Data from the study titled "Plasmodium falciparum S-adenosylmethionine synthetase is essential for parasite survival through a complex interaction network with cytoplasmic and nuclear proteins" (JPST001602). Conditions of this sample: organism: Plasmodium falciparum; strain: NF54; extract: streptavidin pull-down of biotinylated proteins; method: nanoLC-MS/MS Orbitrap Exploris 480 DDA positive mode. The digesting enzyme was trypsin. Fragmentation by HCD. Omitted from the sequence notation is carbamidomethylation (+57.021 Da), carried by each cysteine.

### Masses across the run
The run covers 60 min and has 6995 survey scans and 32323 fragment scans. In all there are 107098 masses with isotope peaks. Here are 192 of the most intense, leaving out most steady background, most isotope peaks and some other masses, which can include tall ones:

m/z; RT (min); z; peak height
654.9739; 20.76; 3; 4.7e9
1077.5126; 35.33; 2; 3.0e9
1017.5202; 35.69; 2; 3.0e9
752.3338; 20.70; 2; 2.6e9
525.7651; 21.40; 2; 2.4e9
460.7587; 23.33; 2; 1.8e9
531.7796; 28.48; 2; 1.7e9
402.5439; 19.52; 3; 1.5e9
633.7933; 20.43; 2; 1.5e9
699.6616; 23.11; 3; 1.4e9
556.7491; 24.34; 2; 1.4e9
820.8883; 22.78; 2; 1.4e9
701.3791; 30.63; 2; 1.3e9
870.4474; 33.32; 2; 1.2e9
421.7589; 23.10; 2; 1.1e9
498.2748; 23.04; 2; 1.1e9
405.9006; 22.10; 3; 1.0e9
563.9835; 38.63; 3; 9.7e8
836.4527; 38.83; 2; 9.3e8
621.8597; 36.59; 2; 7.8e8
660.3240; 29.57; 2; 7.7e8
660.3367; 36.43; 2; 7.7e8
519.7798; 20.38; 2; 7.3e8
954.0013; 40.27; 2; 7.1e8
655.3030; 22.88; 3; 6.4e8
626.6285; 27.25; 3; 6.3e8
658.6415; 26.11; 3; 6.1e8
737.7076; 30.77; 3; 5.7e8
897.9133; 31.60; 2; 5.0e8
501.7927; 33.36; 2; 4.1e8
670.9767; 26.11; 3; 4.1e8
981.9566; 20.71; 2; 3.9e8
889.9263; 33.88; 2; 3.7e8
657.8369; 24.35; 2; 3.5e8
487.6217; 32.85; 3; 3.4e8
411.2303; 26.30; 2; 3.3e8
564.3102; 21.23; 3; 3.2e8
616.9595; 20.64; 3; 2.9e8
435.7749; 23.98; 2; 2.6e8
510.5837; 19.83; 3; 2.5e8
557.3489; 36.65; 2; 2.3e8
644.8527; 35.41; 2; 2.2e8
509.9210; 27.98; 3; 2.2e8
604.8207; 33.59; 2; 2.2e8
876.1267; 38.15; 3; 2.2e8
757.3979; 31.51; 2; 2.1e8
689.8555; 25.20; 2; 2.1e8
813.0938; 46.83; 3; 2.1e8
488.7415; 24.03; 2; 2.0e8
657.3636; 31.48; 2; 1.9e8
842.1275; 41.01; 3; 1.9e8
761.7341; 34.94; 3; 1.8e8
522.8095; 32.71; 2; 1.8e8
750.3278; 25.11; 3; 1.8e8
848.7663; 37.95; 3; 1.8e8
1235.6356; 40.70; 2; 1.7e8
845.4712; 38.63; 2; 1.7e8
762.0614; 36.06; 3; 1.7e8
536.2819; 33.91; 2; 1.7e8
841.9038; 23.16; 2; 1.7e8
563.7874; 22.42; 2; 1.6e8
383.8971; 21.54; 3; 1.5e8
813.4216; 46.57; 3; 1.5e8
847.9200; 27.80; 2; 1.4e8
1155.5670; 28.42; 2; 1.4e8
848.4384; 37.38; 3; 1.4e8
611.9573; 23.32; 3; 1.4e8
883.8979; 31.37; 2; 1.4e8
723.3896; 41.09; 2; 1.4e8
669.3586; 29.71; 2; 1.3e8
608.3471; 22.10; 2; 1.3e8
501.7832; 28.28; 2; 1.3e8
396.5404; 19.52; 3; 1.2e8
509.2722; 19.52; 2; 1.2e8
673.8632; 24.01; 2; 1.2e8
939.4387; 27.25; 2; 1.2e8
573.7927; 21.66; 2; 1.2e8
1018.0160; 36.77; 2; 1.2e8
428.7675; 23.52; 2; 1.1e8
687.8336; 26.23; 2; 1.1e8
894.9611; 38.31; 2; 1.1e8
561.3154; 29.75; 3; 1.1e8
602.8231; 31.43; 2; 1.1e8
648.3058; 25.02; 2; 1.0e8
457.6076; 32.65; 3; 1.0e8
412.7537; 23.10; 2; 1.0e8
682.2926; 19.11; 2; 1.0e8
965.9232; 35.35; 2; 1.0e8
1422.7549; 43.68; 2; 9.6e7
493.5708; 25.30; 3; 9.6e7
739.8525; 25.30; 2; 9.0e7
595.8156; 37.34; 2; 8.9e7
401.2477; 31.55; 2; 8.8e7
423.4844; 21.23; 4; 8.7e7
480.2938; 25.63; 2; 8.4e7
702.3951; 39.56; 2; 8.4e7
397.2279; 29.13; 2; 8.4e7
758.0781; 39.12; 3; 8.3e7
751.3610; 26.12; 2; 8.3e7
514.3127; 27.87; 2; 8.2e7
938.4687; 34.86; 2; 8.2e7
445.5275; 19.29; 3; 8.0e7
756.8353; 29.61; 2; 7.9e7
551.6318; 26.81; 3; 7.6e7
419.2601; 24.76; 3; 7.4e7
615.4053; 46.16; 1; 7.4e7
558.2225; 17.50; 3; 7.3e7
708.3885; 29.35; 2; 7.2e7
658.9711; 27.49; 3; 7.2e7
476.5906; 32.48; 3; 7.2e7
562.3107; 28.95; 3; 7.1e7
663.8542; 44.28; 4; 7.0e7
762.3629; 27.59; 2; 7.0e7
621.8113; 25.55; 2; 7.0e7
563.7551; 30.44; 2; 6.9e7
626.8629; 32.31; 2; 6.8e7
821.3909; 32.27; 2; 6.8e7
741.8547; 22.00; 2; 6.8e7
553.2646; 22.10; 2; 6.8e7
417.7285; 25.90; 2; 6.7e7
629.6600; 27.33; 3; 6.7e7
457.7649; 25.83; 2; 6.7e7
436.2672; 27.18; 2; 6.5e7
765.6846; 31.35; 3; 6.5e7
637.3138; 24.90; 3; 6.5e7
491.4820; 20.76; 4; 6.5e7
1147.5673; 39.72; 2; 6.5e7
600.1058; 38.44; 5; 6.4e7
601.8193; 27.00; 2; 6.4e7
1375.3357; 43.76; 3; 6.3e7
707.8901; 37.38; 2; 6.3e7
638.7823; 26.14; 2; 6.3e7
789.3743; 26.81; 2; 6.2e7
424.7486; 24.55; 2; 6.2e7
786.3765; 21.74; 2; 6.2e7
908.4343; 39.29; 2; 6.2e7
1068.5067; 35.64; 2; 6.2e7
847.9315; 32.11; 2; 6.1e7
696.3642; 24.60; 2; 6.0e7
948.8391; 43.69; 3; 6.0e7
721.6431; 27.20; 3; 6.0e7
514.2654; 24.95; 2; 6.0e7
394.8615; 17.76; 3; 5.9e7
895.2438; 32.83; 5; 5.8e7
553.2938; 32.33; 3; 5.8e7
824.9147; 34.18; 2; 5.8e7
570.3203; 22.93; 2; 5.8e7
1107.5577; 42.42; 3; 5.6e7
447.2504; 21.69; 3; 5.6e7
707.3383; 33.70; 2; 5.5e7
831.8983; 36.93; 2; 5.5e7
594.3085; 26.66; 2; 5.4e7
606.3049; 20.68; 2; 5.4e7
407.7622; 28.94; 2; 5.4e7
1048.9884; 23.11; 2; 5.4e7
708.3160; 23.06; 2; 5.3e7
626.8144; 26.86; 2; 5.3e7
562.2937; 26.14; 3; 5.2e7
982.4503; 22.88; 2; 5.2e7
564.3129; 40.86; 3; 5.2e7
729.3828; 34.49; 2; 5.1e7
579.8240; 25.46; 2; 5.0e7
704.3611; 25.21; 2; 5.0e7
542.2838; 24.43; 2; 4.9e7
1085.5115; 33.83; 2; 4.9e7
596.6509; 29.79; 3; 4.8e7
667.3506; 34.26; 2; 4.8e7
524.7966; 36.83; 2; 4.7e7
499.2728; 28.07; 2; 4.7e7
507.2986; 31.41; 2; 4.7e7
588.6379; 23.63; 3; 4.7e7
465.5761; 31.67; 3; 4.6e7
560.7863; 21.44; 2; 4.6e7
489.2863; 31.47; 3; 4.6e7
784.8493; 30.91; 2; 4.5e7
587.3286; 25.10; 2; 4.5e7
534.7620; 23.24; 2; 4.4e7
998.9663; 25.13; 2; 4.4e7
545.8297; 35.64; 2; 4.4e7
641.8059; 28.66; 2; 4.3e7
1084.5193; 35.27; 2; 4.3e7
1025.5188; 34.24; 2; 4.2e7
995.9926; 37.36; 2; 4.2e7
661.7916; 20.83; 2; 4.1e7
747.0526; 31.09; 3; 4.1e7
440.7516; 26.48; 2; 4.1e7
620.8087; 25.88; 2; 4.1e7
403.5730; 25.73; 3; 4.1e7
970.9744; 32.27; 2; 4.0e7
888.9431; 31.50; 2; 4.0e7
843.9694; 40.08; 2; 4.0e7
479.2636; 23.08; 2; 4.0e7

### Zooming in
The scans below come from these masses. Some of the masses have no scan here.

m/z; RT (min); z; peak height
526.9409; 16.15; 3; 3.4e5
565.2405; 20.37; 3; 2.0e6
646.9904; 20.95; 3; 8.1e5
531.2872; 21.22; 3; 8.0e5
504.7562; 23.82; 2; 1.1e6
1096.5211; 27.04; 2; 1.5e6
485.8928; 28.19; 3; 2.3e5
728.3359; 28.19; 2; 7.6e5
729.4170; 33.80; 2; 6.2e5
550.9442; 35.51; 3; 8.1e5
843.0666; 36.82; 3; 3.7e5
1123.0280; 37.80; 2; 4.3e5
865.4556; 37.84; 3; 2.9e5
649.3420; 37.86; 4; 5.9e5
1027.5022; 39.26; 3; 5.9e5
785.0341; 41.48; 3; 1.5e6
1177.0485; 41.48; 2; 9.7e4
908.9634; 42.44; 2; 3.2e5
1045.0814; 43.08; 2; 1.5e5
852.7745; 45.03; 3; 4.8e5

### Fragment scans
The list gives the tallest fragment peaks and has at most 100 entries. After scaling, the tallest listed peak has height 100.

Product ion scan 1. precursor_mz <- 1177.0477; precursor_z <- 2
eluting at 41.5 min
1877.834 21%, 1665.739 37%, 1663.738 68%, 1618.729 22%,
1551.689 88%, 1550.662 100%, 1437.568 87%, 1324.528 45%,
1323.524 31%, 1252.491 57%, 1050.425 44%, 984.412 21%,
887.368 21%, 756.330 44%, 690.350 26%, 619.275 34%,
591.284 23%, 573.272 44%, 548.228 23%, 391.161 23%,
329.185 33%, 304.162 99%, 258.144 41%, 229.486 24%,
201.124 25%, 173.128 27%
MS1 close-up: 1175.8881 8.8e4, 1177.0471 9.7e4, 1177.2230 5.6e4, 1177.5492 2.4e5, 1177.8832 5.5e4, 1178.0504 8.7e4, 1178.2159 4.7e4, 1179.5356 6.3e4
Sequence: SLGAFDVLLNASDYMHAEDER
How sure: near certain
Fragment ions: 173.128 -> a(2), 201.124 -> b(2), 258.144 -> b(3), 304.162 -> y(2), 329.185 -> b(4), 391.161 -> int. GAFD, 548.228 -> y(4), 573.272 -> b(6)-18, 591.284 -> b(6), 619.275 -> y(5), 690.350 -> b(7), 756.330 -> y(6), 887.368 -> y(7), 1050.425 -> y(8), 1252.491 -> y(10), 1323.524 -> y(11), 1324.528 -> y(11)+i, 1437.568 -> y(12), 1550.662 -> y(13), 1663.738 -> y(14), 1877.834 -> y(16)

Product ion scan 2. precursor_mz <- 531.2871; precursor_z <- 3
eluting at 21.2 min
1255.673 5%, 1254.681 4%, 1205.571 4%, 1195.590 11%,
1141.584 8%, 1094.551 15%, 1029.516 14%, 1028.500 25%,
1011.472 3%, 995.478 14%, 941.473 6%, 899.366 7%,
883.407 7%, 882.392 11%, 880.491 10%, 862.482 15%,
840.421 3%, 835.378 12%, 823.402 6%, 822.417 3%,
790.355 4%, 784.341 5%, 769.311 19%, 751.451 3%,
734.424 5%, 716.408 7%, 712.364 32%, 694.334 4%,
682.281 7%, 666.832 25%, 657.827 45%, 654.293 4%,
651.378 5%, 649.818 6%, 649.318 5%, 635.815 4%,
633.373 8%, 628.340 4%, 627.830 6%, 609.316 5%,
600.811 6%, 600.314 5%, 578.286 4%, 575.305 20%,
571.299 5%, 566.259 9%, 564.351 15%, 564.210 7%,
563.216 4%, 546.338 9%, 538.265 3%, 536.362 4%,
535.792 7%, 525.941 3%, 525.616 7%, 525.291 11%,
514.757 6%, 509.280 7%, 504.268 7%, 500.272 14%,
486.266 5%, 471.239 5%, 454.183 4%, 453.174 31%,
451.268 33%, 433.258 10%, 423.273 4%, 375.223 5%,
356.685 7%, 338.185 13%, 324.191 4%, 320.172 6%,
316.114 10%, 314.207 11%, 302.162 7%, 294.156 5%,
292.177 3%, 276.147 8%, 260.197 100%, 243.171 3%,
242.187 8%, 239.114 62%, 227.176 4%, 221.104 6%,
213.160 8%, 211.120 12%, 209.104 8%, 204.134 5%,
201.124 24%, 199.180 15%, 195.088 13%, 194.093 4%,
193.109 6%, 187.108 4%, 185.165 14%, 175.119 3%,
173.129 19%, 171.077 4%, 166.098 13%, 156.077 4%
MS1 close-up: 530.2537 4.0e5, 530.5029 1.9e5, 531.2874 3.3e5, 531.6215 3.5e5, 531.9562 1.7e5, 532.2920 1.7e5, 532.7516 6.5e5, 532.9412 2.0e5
Sequence: HTVLISTQHAEDIK
How sure: near certain
Fragment ions: 173.129 -> int. TV-28, 185.165 -> int. VL-28, 199.180 -> int. LI-28, 201.124 -> int. TV, 209.104 -> int. HA, 211.120 -> a(2), 213.160 -> int. VL, 221.104 -> b(2)-18, 227.176 -> int. LI, 239.114 -> b(2), 242.187 -> y(2)-18, 243.171 -> y(2)-17, 260.197 -> y(2), 314.207 -> int. TVL, 316.114 -> int. AED, 320.172 -> b(3)-18, 338.185 -> b(3), 356.685 -> y(6)(2+), 375.223 -> y(3), 423.273 -> a(4), 433.258 -> b(4)-18, 451.268 -> b(4), 453.174 -> int. HAED, 471.239 -> y(8)(2+), 500.272 -> b(9)-18(2+), 504.268 -> y(4), 509.280 -> b(9)(2+), 514.757 -> y(9)(2+), 525.291 -> precursor-18(3+), 525.616 -> precursor-17(3+), 535.792 -> b(10)-18(2+), 546.338 -> b(5)-18, 564.351 -> b(5), 571.299 -> y(10)(2+), 575.305 -> y(5), 600.314 -> b(11)-18(2+), 600.811 -> b(11)-17(2+), 609.316 -> b(11)(2+), 627.830 -> y(11)(2+), 633.373 -> b(6)-18, 651.378 -> b(6), 657.827 -> b(12)-18(2+), 666.832 -> b(12)(2+), 712.364 -> y(6), 734.424 -> b(7)-18, 822.417 -> y(7)-18, 823.402 -> y(7)-17, 840.421 -> y(7), 862.482 -> b(8)-18, 880.491 -> b(8), 941.473 -> y(8), 1011.472 -> y(9)-17, 1028.500 -> y(9), 1141.584 -> y(10), 1254.681 -> y(11)

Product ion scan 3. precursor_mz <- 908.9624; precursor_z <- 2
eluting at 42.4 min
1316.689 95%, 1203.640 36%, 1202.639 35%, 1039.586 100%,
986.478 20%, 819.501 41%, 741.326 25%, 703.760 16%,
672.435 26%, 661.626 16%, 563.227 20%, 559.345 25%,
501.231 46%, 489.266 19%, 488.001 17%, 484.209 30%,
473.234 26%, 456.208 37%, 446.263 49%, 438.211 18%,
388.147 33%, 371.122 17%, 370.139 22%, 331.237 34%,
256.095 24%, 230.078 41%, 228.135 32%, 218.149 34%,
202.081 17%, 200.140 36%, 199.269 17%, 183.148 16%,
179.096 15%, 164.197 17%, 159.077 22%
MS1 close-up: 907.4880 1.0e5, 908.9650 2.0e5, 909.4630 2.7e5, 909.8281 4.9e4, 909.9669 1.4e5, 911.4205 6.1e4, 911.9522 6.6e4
Sequence: GTDNINYGYFLLDIAK
How sure: near certain
Fragment ions: 159.077 -> b(2), 200.140 -> y(2)-18, 202.081 -> int. DN-28, 218.149 -> y(2), 228.135 -> int. NI, 230.078 -> int. DN, 256.095 -> b(3)-18, 331.237 -> y(3), 370.139 -> b(4)-18, 371.122 -> b(4)-17, 388.147 -> b(4), 446.263 -> y(4), 473.234 -> a(5), 484.209 -> b(5)-17, 501.231 -> b(5), 559.345 -> y(5), 672.435 -> y(6), 819.501 -> y(7), 1039.586 -> y(9), 1202.639 -> y(10), 1203.640 -> y(10)+i, 1316.689 -> y(11)

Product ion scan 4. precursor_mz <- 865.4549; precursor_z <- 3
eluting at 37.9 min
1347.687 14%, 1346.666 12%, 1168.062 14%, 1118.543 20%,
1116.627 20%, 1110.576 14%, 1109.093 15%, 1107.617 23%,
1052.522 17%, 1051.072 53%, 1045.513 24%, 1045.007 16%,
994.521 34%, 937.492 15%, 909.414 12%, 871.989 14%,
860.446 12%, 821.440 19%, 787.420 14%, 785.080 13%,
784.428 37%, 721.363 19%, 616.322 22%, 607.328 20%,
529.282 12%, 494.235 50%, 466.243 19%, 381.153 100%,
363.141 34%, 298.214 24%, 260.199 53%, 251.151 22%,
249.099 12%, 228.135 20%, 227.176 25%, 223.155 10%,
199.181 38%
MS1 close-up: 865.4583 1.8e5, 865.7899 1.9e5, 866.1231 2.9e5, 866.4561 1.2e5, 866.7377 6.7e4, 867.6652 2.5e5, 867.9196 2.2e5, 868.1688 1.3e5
Sequence: DQHLLNMGILIDDRPNNEFVIK
How sure: near certain
Fragment ions: 199.181 -> int. LL-28, 223.155 -> int. HL-28, 227.176 -> int. LL, 228.135 -> int. LN, 251.151 -> int. HL, 260.199 -> y(2), 363.141 -> b(3)-18, 381.153 -> b(3), 466.243 -> a(4), 494.235 -> b(4), 607.328 -> b(5), 616.322 -> y(10)(2+), 721.363 -> b(6), 784.428 -> y(20)(3+), 871.989 -> y(15)(2+), 909.414 -> b(8), 937.492 -> y(16)(2+), 994.521 -> y(17)(2+), 1045.007 -> b(18)(2+), 1045.513 -> b(18)(2+)+i, 1051.072 -> y(18)(2+), 1107.617 -> y(19)(2+), 1116.627 -> y(9), 1118.543 -> b(19)(2+), 1168.062 -> b(20)(2+), 1346.666 -> y(11)

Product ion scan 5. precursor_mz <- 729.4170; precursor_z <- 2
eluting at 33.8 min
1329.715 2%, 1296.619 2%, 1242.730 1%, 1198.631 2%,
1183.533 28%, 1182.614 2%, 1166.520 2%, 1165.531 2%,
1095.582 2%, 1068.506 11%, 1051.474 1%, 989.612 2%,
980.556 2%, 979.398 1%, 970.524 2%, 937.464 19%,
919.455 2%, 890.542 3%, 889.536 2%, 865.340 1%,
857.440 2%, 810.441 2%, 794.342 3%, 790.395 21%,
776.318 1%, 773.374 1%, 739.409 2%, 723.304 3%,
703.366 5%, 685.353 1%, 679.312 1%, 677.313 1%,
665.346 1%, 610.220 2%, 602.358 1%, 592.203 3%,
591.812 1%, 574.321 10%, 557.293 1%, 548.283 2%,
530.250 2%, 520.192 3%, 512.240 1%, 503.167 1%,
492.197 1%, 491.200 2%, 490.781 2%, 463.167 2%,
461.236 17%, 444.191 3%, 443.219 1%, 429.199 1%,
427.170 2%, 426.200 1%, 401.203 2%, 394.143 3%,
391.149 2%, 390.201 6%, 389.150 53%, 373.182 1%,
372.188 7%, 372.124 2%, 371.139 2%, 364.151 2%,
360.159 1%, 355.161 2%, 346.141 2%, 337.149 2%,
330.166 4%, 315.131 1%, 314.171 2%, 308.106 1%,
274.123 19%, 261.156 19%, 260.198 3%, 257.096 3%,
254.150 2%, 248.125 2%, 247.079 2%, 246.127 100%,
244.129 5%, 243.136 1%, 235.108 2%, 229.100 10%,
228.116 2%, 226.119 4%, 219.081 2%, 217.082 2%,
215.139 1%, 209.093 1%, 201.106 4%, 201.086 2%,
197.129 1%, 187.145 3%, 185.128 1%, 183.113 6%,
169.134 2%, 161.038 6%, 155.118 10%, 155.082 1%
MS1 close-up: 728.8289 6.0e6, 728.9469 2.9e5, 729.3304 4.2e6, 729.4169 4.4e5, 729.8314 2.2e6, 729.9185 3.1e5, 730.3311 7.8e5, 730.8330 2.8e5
Sequence: KSDLNVAEIIDIK
How sure: very likely
Fragment ions: 260.198 -> y(2), 857.440 -> b(8), 970.524 -> b(9), 1198.631 -> b(11)
Apparently also in the isolation window: CLDMFSELAENK, charge 2, m/z 728.83; its peaks: 261.156 -> y(2), 274.123 -> b(2), 389.150 -> b(3), 390.201 -> y(3), 461.236 -> y(4), 520.192 -> b(4), 574.321 -> y(5), 703.366 -> y(6), 790.395 -> y(7), 937.464 -> y(8), 1068.506 -> y(9), 1183.533 -> y(10), 1296.619 -> y(11)

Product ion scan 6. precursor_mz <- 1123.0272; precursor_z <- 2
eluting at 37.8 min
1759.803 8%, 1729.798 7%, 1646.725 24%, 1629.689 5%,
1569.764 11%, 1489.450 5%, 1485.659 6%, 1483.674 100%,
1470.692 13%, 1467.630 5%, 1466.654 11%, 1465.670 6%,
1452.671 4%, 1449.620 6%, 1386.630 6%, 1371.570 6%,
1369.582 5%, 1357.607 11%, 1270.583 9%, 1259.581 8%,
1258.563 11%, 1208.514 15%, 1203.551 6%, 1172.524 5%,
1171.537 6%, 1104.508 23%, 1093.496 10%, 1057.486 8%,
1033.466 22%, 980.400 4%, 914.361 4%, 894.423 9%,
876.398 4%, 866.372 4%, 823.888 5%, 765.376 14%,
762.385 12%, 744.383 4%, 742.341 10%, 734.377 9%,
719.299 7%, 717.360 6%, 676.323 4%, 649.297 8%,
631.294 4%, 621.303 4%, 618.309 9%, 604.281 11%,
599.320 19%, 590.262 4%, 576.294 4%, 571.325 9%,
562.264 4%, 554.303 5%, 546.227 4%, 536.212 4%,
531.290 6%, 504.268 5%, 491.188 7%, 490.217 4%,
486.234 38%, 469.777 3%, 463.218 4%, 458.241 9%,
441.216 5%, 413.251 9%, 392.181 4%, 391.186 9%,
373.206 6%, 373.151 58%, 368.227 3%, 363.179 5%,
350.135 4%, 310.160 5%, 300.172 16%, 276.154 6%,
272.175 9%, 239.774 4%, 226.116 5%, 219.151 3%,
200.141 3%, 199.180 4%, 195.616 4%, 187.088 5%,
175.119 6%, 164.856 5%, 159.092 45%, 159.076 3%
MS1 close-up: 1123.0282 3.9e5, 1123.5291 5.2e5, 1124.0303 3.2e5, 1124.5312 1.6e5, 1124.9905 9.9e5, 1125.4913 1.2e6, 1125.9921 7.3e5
Sequence: GEWLLYPQSNYEFNIDEK
How sure: near certain
Fragment ions: 159.076 -> a(2), 159.092 -> W immonium, 272.175 -> int. WL-28, 276.154 -> y(2), 300.172 -> int. WL, 373.151 -> b(3), 391.186 -> y(3), 458.241 -> a(4), 486.234 -> b(4), 504.268 -> y(4), 571.325 -> a(5), 590.262 -> int. PQSNY, 599.320 -> b(5), 618.309 -> y(5), 719.299 -> int. PQSNYE, 742.341 -> y(12)(2+), 744.383 -> b(6)-18, 762.385 -> b(6), 765.376 -> y(6), 894.423 -> y(7), 1057.486 -> y(8), 1171.537 -> y(9), 1258.563 -> y(10), 1369.582 -> y(11)-17, 1386.630 -> y(11), 1465.670 -> y(12)-18, 1466.654 -> y(12)-17, 1483.674 -> y(12), 1646.725 -> y(13), 1759.803 -> y(14)

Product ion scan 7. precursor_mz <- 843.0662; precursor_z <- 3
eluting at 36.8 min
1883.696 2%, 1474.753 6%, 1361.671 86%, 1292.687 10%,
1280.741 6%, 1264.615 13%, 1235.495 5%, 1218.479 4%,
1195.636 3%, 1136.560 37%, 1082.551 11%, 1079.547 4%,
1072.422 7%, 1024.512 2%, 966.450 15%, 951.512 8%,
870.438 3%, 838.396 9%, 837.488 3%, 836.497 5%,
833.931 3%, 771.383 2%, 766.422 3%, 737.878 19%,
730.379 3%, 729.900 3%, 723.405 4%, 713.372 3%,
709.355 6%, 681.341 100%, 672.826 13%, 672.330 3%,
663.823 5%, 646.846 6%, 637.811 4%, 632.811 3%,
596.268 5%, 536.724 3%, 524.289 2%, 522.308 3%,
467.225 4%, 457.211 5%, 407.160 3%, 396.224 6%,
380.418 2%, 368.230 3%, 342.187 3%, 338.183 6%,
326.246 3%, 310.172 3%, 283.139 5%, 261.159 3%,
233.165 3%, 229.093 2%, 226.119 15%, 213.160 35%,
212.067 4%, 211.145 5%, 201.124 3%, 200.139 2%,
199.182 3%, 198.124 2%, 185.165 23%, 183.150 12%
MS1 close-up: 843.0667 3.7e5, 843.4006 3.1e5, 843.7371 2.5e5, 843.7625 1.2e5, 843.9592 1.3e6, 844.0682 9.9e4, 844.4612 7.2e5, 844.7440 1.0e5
Sequence: NNDENNKNEYPIMDLSNVLYK
How sure: very likely
Fragment ions: 212.067 -> b(2)-17, 229.093 -> b(2), 310.172 -> y(2), 536.724 -> b(9)(2+), 646.846 -> y(11)(2+), 723.405 -> y(6), 836.497 -> y(7), 951.512 -> y(8), 1072.422 -> b(9), 1082.551 -> y(9), 1195.636 -> y(10), 1218.479 -> b(10)-17, 1235.495 -> b(10), 1292.687 -> y(11)
Apparently also in the isolation window: VLLPQGIQELEEYR, charge 2, m/z 843.96; its peaks: 213.160 -> b(2), 338.183 -> y(2), 467.225 -> y(3), 596.268 -> y(4), 709.355 -> y(5), 838.396 -> y(6), 966.450 -> y(7), 1136.560 -> y(9), 1264.615 -> y(10), 1361.671 -> y(11), 1474.753 -> y(12)

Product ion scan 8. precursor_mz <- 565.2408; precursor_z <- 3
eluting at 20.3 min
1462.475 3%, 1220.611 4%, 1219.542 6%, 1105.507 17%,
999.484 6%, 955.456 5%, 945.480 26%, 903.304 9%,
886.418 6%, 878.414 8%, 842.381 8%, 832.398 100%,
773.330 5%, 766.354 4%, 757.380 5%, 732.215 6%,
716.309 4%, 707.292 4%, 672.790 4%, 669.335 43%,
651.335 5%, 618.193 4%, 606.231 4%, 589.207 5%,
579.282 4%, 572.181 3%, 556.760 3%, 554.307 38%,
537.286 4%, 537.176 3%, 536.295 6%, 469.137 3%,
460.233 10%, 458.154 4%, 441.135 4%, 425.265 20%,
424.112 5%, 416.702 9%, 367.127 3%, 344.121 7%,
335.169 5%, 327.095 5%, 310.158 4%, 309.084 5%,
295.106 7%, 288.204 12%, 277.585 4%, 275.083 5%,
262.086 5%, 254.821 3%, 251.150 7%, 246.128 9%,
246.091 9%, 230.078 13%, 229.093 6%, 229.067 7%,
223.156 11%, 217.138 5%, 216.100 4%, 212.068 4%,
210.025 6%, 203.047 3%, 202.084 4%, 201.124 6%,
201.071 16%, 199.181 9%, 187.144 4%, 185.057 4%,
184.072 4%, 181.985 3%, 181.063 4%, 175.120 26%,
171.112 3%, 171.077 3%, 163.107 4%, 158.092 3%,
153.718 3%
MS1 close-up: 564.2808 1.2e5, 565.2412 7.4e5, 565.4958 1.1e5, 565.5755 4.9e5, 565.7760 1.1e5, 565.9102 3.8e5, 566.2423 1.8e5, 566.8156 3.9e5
Sequence: MNDNNCIYDEHIR
How sure: near certain
Fragment ions: 158.092 -> y(1)-17, 175.120 -> y(1), 202.084 -> int. ND-28, 223.156 -> int. HI-28, 229.067 -> b(2)-17, 229.093 -> int. NN, 230.078 -> int. ND, 246.091 -> b(2), 251.150 -> int. HI, 275.083 -> int. NC, 288.204 -> y(2), 335.169 -> y(5)(2+), 344.121 -> int. NDN, 416.702 -> y(6)(2+), 425.265 -> y(3), 536.295 -> y(4)-18, 537.286 -> y(4)-17, 554.307 -> y(4), 572.181 -> b(5)-17, 589.207 -> b(5), 669.335 -> y(5), 716.309 -> y(11)-17(2+), 732.215 -> b(6)-17, 773.330 -> y(12)-17(2+), 832.398 -> y(6), 945.480 -> y(7), 1105.507 -> y(8), 1219.542 -> y(9)

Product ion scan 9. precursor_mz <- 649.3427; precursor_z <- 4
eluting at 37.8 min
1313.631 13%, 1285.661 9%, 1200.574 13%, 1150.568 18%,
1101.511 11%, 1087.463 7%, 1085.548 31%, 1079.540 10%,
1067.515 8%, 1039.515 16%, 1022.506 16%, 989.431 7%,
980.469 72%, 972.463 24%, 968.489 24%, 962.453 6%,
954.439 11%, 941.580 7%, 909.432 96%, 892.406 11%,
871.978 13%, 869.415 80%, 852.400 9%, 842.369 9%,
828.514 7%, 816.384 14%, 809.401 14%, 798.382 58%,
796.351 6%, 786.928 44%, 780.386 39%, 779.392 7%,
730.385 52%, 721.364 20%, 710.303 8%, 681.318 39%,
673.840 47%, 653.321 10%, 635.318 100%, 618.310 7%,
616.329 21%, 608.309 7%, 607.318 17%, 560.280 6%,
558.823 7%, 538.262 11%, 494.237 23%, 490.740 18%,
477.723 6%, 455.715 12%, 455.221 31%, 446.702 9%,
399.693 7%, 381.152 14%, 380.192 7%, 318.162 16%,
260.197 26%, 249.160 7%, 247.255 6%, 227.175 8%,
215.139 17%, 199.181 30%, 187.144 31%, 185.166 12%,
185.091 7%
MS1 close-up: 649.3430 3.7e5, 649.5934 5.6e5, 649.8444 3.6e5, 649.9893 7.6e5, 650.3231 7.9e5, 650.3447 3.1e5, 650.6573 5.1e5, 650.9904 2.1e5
Same neutral mass as scan 4, at another charge and at about the same time. Recurring here: scan 4's b(3), b(4), b(5), b(6), b(8), y(2), y(10)(2+) and y(15)(2+).
Sequence: DQHLLNMGILIDDRPNNEFVIK
How sure: near certain
Fragment ions: 260.197 -> y(2), 381.152 -> b(3), 446.702 -> b(8)-17(2+), 455.221 -> b(8)(2+), 494.237 -> b(4), 607.318 -> b(5), 616.329 -> y(10)(2+), 673.840 -> y(11)(2+), 721.364 -> b(6), 730.385 -> y(12)(2+), 786.928 -> y(13)(2+), 809.401 -> b(14)-17(2+), 852.400 -> b(7), 871.978 -> y(15)(2+), 892.406 -> b(8)-17, 909.432 -> b(8), 1022.506 -> b(9)

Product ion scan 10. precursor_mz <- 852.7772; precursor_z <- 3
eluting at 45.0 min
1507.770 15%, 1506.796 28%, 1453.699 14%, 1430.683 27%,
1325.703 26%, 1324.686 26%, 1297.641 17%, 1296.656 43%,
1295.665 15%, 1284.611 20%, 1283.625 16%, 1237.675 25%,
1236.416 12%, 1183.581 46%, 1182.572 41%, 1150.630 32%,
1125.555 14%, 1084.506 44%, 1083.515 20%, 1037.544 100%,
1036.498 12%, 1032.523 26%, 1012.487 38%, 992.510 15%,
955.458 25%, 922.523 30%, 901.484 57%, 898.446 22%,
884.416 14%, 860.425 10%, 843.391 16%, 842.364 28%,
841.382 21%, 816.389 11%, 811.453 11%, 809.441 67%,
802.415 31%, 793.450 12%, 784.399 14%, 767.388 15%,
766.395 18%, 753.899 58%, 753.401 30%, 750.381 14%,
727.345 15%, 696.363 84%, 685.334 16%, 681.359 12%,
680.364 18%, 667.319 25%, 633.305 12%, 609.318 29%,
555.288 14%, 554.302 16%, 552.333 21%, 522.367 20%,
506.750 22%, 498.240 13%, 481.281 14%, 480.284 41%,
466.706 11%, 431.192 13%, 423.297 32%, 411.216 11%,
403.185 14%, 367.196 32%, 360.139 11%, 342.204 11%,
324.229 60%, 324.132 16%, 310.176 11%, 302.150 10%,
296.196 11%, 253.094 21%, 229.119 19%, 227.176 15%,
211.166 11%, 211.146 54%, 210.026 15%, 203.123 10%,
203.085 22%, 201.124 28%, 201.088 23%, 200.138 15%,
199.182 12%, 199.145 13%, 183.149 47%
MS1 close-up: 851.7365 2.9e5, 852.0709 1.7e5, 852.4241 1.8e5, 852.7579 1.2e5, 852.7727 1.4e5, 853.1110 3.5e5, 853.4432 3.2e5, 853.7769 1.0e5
Sequence: LKENMSVVMAESSIDLLSELGYK
How sure: very likely
Fragment ions: 310.176 -> y(2), 342.204 -> int. IDL, 367.196 -> y(3), 403.185 -> int. SSID, 480.284 -> y(4), 609.318 -> y(5), 685.334 -> b(6)-18, 696.363 -> y(6), 753.899 -> y(14)-18(2+), 784.399 -> b(7)-18, 802.415 -> b(7), 809.441 -> y(7), 901.484 -> b(8), 922.523 -> y(8), 1032.523 -> b(9), 1036.498 -> y(19)(2+), 1037.544 -> y(9), 1150.630 -> y(10), 1237.675 -> y(11), 1324.686 -> y(12), 1506.796 -> y(14)-18, 1507.770 -> y(14)-17

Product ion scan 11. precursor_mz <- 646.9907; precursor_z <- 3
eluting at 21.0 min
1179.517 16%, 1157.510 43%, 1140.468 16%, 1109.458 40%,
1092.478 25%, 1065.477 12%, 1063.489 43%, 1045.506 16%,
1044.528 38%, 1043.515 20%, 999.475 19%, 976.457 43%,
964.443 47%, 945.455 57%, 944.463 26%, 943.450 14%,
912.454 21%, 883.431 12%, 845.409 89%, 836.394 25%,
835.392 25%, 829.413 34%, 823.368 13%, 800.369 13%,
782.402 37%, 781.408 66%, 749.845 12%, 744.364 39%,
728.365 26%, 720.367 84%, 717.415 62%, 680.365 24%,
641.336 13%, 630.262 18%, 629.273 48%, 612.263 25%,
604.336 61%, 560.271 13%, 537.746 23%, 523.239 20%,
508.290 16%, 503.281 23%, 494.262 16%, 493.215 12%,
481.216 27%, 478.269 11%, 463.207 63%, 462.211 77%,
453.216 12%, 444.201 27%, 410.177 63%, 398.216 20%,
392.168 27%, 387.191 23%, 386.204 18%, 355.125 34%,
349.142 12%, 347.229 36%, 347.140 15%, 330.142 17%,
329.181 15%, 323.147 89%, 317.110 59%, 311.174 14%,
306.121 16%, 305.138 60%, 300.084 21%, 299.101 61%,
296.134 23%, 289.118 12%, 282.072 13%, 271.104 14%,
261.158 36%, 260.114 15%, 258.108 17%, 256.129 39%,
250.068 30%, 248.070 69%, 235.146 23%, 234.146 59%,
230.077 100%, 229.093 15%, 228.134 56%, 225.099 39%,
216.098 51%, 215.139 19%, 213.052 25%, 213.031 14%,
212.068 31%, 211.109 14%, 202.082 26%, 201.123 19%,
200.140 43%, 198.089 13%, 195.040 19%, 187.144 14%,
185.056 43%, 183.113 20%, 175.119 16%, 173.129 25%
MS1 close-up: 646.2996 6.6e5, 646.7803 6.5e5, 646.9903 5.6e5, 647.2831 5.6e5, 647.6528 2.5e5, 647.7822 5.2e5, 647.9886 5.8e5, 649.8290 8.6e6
Sequence: TNNVHEQDGNILTVQEK
How sure: very likely
Fragment ions: 198.089 -> b(2)-18, 216.098 -> b(2), 330.142 -> b(3), 386.204 -> y(3)-18, 387.191 -> y(3)-17, 503.281 -> y(4), 604.336 -> y(5), 717.415 -> y(6), 823.368 -> b(7), 1109.458 -> b(10)

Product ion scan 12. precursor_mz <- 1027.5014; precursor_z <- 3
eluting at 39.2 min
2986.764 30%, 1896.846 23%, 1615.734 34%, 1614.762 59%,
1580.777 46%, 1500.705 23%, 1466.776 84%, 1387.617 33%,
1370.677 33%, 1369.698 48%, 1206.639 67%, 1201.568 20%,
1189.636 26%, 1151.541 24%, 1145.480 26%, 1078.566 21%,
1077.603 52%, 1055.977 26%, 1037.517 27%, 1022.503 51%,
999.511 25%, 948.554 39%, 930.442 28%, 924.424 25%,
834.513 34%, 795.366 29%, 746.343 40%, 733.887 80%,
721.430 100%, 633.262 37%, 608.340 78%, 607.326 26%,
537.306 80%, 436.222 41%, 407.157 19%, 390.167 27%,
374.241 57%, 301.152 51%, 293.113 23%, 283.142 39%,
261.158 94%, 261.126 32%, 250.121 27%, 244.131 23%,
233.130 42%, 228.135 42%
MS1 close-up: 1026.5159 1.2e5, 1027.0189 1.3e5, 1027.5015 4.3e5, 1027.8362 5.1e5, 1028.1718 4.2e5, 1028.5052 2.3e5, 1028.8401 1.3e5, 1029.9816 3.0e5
Sequence: VSNYESDNVHIEINPYEENILAYINK
How sure: near certain
Fragment ions: 228.135 -> int. IN, 233.130 -> int. PY-28, 244.131 -> y(2)-17, 261.126 -> int. PY, 261.158 -> y(2), 283.142 -> b(3)-18, 293.113 -> int. YE, 301.152 -> b(3), 374.241 -> y(3), 390.167 -> int. PYE, 407.157 -> int. NYE, 537.306 -> y(4), 608.340 -> y(5), 721.430 -> y(6), 733.887 -> y(12)(2+), 746.343 -> int. PYEENI, 834.513 -> y(7), 948.554 -> y(8), 1077.603 -> y(9), 1145.480 -> b(10), 1189.636 -> y(10)-17, 1206.639 -> y(10), 1369.698 -> y(11), 1387.617 -> b(12), 1466.776 -> y(12), 1500.705 -> b(13), 1580.777 -> y(13), 1614.762 -> b(14)

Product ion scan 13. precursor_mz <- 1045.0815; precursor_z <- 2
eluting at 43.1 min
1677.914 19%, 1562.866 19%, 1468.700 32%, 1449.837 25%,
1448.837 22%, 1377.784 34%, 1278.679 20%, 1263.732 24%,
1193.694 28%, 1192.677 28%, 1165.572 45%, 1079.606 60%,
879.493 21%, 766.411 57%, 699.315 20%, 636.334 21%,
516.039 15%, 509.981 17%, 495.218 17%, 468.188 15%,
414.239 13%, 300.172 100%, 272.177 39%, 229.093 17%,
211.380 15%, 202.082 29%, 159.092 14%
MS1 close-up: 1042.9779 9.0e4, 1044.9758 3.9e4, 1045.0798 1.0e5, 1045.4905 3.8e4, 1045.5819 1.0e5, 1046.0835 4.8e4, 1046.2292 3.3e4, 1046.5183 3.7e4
Sequence: IWINNANAISLIYSGAGALK
How sure: very likely
Fragment ions: 159.092 -> W immonium, 229.093 -> int. NN, 272.177 -> a(2), 300.172 -> b(2), 766.411 -> y(8), 879.493 -> y(9), 1079.606 -> y(11), 1192.677 -> y(12), 1263.732 -> y(13), 1377.784 -> y(14), 1448.837 -> y(15), 1449.837 -> y(15)+i, 1562.866 -> y(16)

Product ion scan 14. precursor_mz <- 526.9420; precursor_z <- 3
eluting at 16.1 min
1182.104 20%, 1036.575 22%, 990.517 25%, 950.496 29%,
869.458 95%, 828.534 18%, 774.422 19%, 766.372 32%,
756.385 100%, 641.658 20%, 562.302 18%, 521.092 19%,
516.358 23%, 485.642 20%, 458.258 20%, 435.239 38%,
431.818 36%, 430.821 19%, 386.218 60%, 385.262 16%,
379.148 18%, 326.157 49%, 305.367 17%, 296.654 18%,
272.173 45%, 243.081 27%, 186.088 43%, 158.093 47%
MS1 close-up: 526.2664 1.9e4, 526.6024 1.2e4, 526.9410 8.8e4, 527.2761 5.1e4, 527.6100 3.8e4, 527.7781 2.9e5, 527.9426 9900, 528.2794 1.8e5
Sequence: KIESMSEEEIQKK
How sure: very likely
Fragment ions: 458.258 -> b(4), 516.358 -> y(4), 774.422 -> y(6), 990.517 -> y(8)

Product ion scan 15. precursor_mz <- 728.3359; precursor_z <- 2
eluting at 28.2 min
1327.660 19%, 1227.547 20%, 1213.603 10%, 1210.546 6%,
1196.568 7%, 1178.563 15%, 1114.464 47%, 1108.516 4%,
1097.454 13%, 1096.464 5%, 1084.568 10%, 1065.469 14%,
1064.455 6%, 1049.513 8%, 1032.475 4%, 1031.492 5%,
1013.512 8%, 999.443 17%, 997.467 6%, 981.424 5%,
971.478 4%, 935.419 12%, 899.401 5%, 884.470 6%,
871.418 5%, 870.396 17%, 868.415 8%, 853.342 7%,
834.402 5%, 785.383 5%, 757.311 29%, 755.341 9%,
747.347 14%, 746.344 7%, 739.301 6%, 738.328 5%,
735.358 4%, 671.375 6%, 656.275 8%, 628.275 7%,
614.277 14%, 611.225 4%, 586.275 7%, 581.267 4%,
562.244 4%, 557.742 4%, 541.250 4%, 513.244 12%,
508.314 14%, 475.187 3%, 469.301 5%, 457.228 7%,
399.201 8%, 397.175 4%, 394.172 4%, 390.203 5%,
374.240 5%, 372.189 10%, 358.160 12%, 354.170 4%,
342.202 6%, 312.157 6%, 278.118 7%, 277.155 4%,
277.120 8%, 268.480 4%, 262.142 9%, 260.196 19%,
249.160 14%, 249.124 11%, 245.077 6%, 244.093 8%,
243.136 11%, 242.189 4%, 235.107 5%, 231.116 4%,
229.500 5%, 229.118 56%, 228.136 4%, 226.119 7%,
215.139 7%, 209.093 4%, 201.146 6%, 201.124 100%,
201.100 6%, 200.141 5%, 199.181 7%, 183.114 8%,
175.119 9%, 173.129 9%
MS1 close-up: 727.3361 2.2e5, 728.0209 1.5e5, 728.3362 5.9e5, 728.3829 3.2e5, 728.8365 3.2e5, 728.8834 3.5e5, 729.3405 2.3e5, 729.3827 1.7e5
Sequence: DIIDEIEDNHDK
How sure: near certain
Fragment ions: 201.124 -> a(2), 215.139 -> int. EI-28, 229.118 -> b(2), 243.136 -> int. EI, 245.077 -> int. DE, 262.142 -> y(2), 342.202 -> b(3), 358.160 -> int. IDE, 399.201 -> y(3), 457.228 -> b(4), 513.244 -> y(4), 557.742 -> y(9)(2+), 586.275 -> b(5), 614.277 -> y(10)(2+), 628.275 -> y(5), 739.301 -> y(6)-18, 757.311 -> y(6), 870.396 -> y(7), 981.424 -> y(8)-18, 999.443 -> y(8), 1096.464 -> y(9)-18, 1097.454 -> y(9)-17, 1114.464 -> y(9), 1210.546 -> y(10)-17, 1227.547 -> y(10)

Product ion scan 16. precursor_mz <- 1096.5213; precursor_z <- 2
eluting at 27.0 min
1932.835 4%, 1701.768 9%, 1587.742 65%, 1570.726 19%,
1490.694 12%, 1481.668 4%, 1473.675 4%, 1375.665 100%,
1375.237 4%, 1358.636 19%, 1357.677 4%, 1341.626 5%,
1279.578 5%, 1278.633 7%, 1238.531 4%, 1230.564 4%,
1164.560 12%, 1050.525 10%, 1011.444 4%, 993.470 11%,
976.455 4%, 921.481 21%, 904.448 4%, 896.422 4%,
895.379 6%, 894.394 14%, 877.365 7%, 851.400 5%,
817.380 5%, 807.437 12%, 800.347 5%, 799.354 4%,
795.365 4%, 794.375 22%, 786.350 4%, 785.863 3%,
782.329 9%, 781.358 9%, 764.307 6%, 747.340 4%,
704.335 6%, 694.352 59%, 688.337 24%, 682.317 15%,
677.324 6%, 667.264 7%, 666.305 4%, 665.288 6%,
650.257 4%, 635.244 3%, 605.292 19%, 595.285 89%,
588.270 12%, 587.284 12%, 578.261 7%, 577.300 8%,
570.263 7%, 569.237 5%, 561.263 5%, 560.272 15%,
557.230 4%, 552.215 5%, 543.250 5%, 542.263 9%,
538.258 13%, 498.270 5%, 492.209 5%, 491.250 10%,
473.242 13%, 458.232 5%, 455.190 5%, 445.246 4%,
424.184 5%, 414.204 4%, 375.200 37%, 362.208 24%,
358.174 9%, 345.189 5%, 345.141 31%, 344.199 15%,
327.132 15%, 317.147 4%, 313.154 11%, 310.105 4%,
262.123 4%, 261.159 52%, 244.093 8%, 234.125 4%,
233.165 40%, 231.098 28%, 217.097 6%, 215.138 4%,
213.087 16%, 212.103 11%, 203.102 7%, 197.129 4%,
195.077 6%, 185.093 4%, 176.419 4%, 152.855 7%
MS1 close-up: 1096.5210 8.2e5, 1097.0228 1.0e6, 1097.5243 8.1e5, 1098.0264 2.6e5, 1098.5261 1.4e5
Sequence: FLTENPDPNNENIVGYNNK
How sure: near certain
Fragment ions: 185.093 -> int. PD-28, 197.129 -> int. LT-18, 203.102 -> int. TE-28, 212.103 -> int. NP, 213.087 -> int. PD, 215.138 -> int. LT, 231.098 -> int. TE, 233.165 -> a(2), 244.093 -> int. EN, 261.159 -> b(2), 327.132 -> int. NPD, 344.199 -> b(3)-18, 345.141 -> int. TEN, 358.174 -> y(3)-17, 362.208 -> b(3), 375.200 -> y(3), 424.184 -> int. NPDP, 455.190 -> int. PNNE, 473.242 -> b(4)-18, 491.250 -> b(4), 538.258 -> y(4), 577.300 -> a(5), 578.261 -> y(5)-17, 587.284 -> b(5)-18, 588.270 -> b(5)-17, 595.285 -> y(5), 605.292 -> b(5), 677.324 -> y(6)-17, 682.317 -> int. PNNENI, 688.337 -> y(12)(2+), 694.352 -> y(6), 785.863 -> y(14)-17(2+), 794.375 -> y(14)(2+), 799.354 -> b(7)-18, 800.347 -> b(7)-17, 807.437 -> y(7), 817.380 -> b(7), 851.400 -> y(15)(2+), 896.422 -> b(8)-18, 904.448 -> y(8)-17, 921.481 -> y(8), 1011.444 -> b(9)-17, 1050.525 -> y(9), 1164.560 -> y(10), 1358.636 -> y(12)-17, 1375.665 -> y(12), 1473.675 -> y(13)-17, 1481.668 -> b(13)-17, 1490.694 -> y(13), 1570.726 -> y(14)-17, 1587.742 -> y(14), 1701.768 -> y(15)

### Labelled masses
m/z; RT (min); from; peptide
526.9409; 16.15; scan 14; KIESMSEEEIQKK
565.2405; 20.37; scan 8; MNDNNCIYDEHIR
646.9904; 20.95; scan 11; TNNVHEQDGNILTVQEK
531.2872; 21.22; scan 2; HTVLISTQHAEDIK
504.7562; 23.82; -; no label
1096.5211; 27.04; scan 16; FLTENPDPNNENIVGYNNK
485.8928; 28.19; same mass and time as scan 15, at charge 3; DIIDEIEDNHDK
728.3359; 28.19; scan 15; DIIDEIEDNHDK
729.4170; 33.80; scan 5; KSDLNVAEIIDIK
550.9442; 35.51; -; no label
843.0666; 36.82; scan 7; NNDENNKNEYPIMDLSNVLYK
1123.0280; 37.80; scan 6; GEWLLYPQSNYEFNIDEK
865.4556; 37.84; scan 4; DQHLLNMGILIDDRPNNEFVIK
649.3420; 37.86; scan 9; DQHLLNMGILIDDRPNNEFVIK
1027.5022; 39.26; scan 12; VSNYESDNVHIEINPYEENILAYINK
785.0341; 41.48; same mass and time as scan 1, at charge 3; SLGAFDVLLNASDYMHAEDER
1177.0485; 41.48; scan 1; SLGAFDVLLNASDYMHAEDER
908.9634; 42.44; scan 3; GTDNINYGYFLLDIAK
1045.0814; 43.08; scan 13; IWINNANAISLIYSGAGALK
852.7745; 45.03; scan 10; LKENMSVVMAESSIDLLSELGYK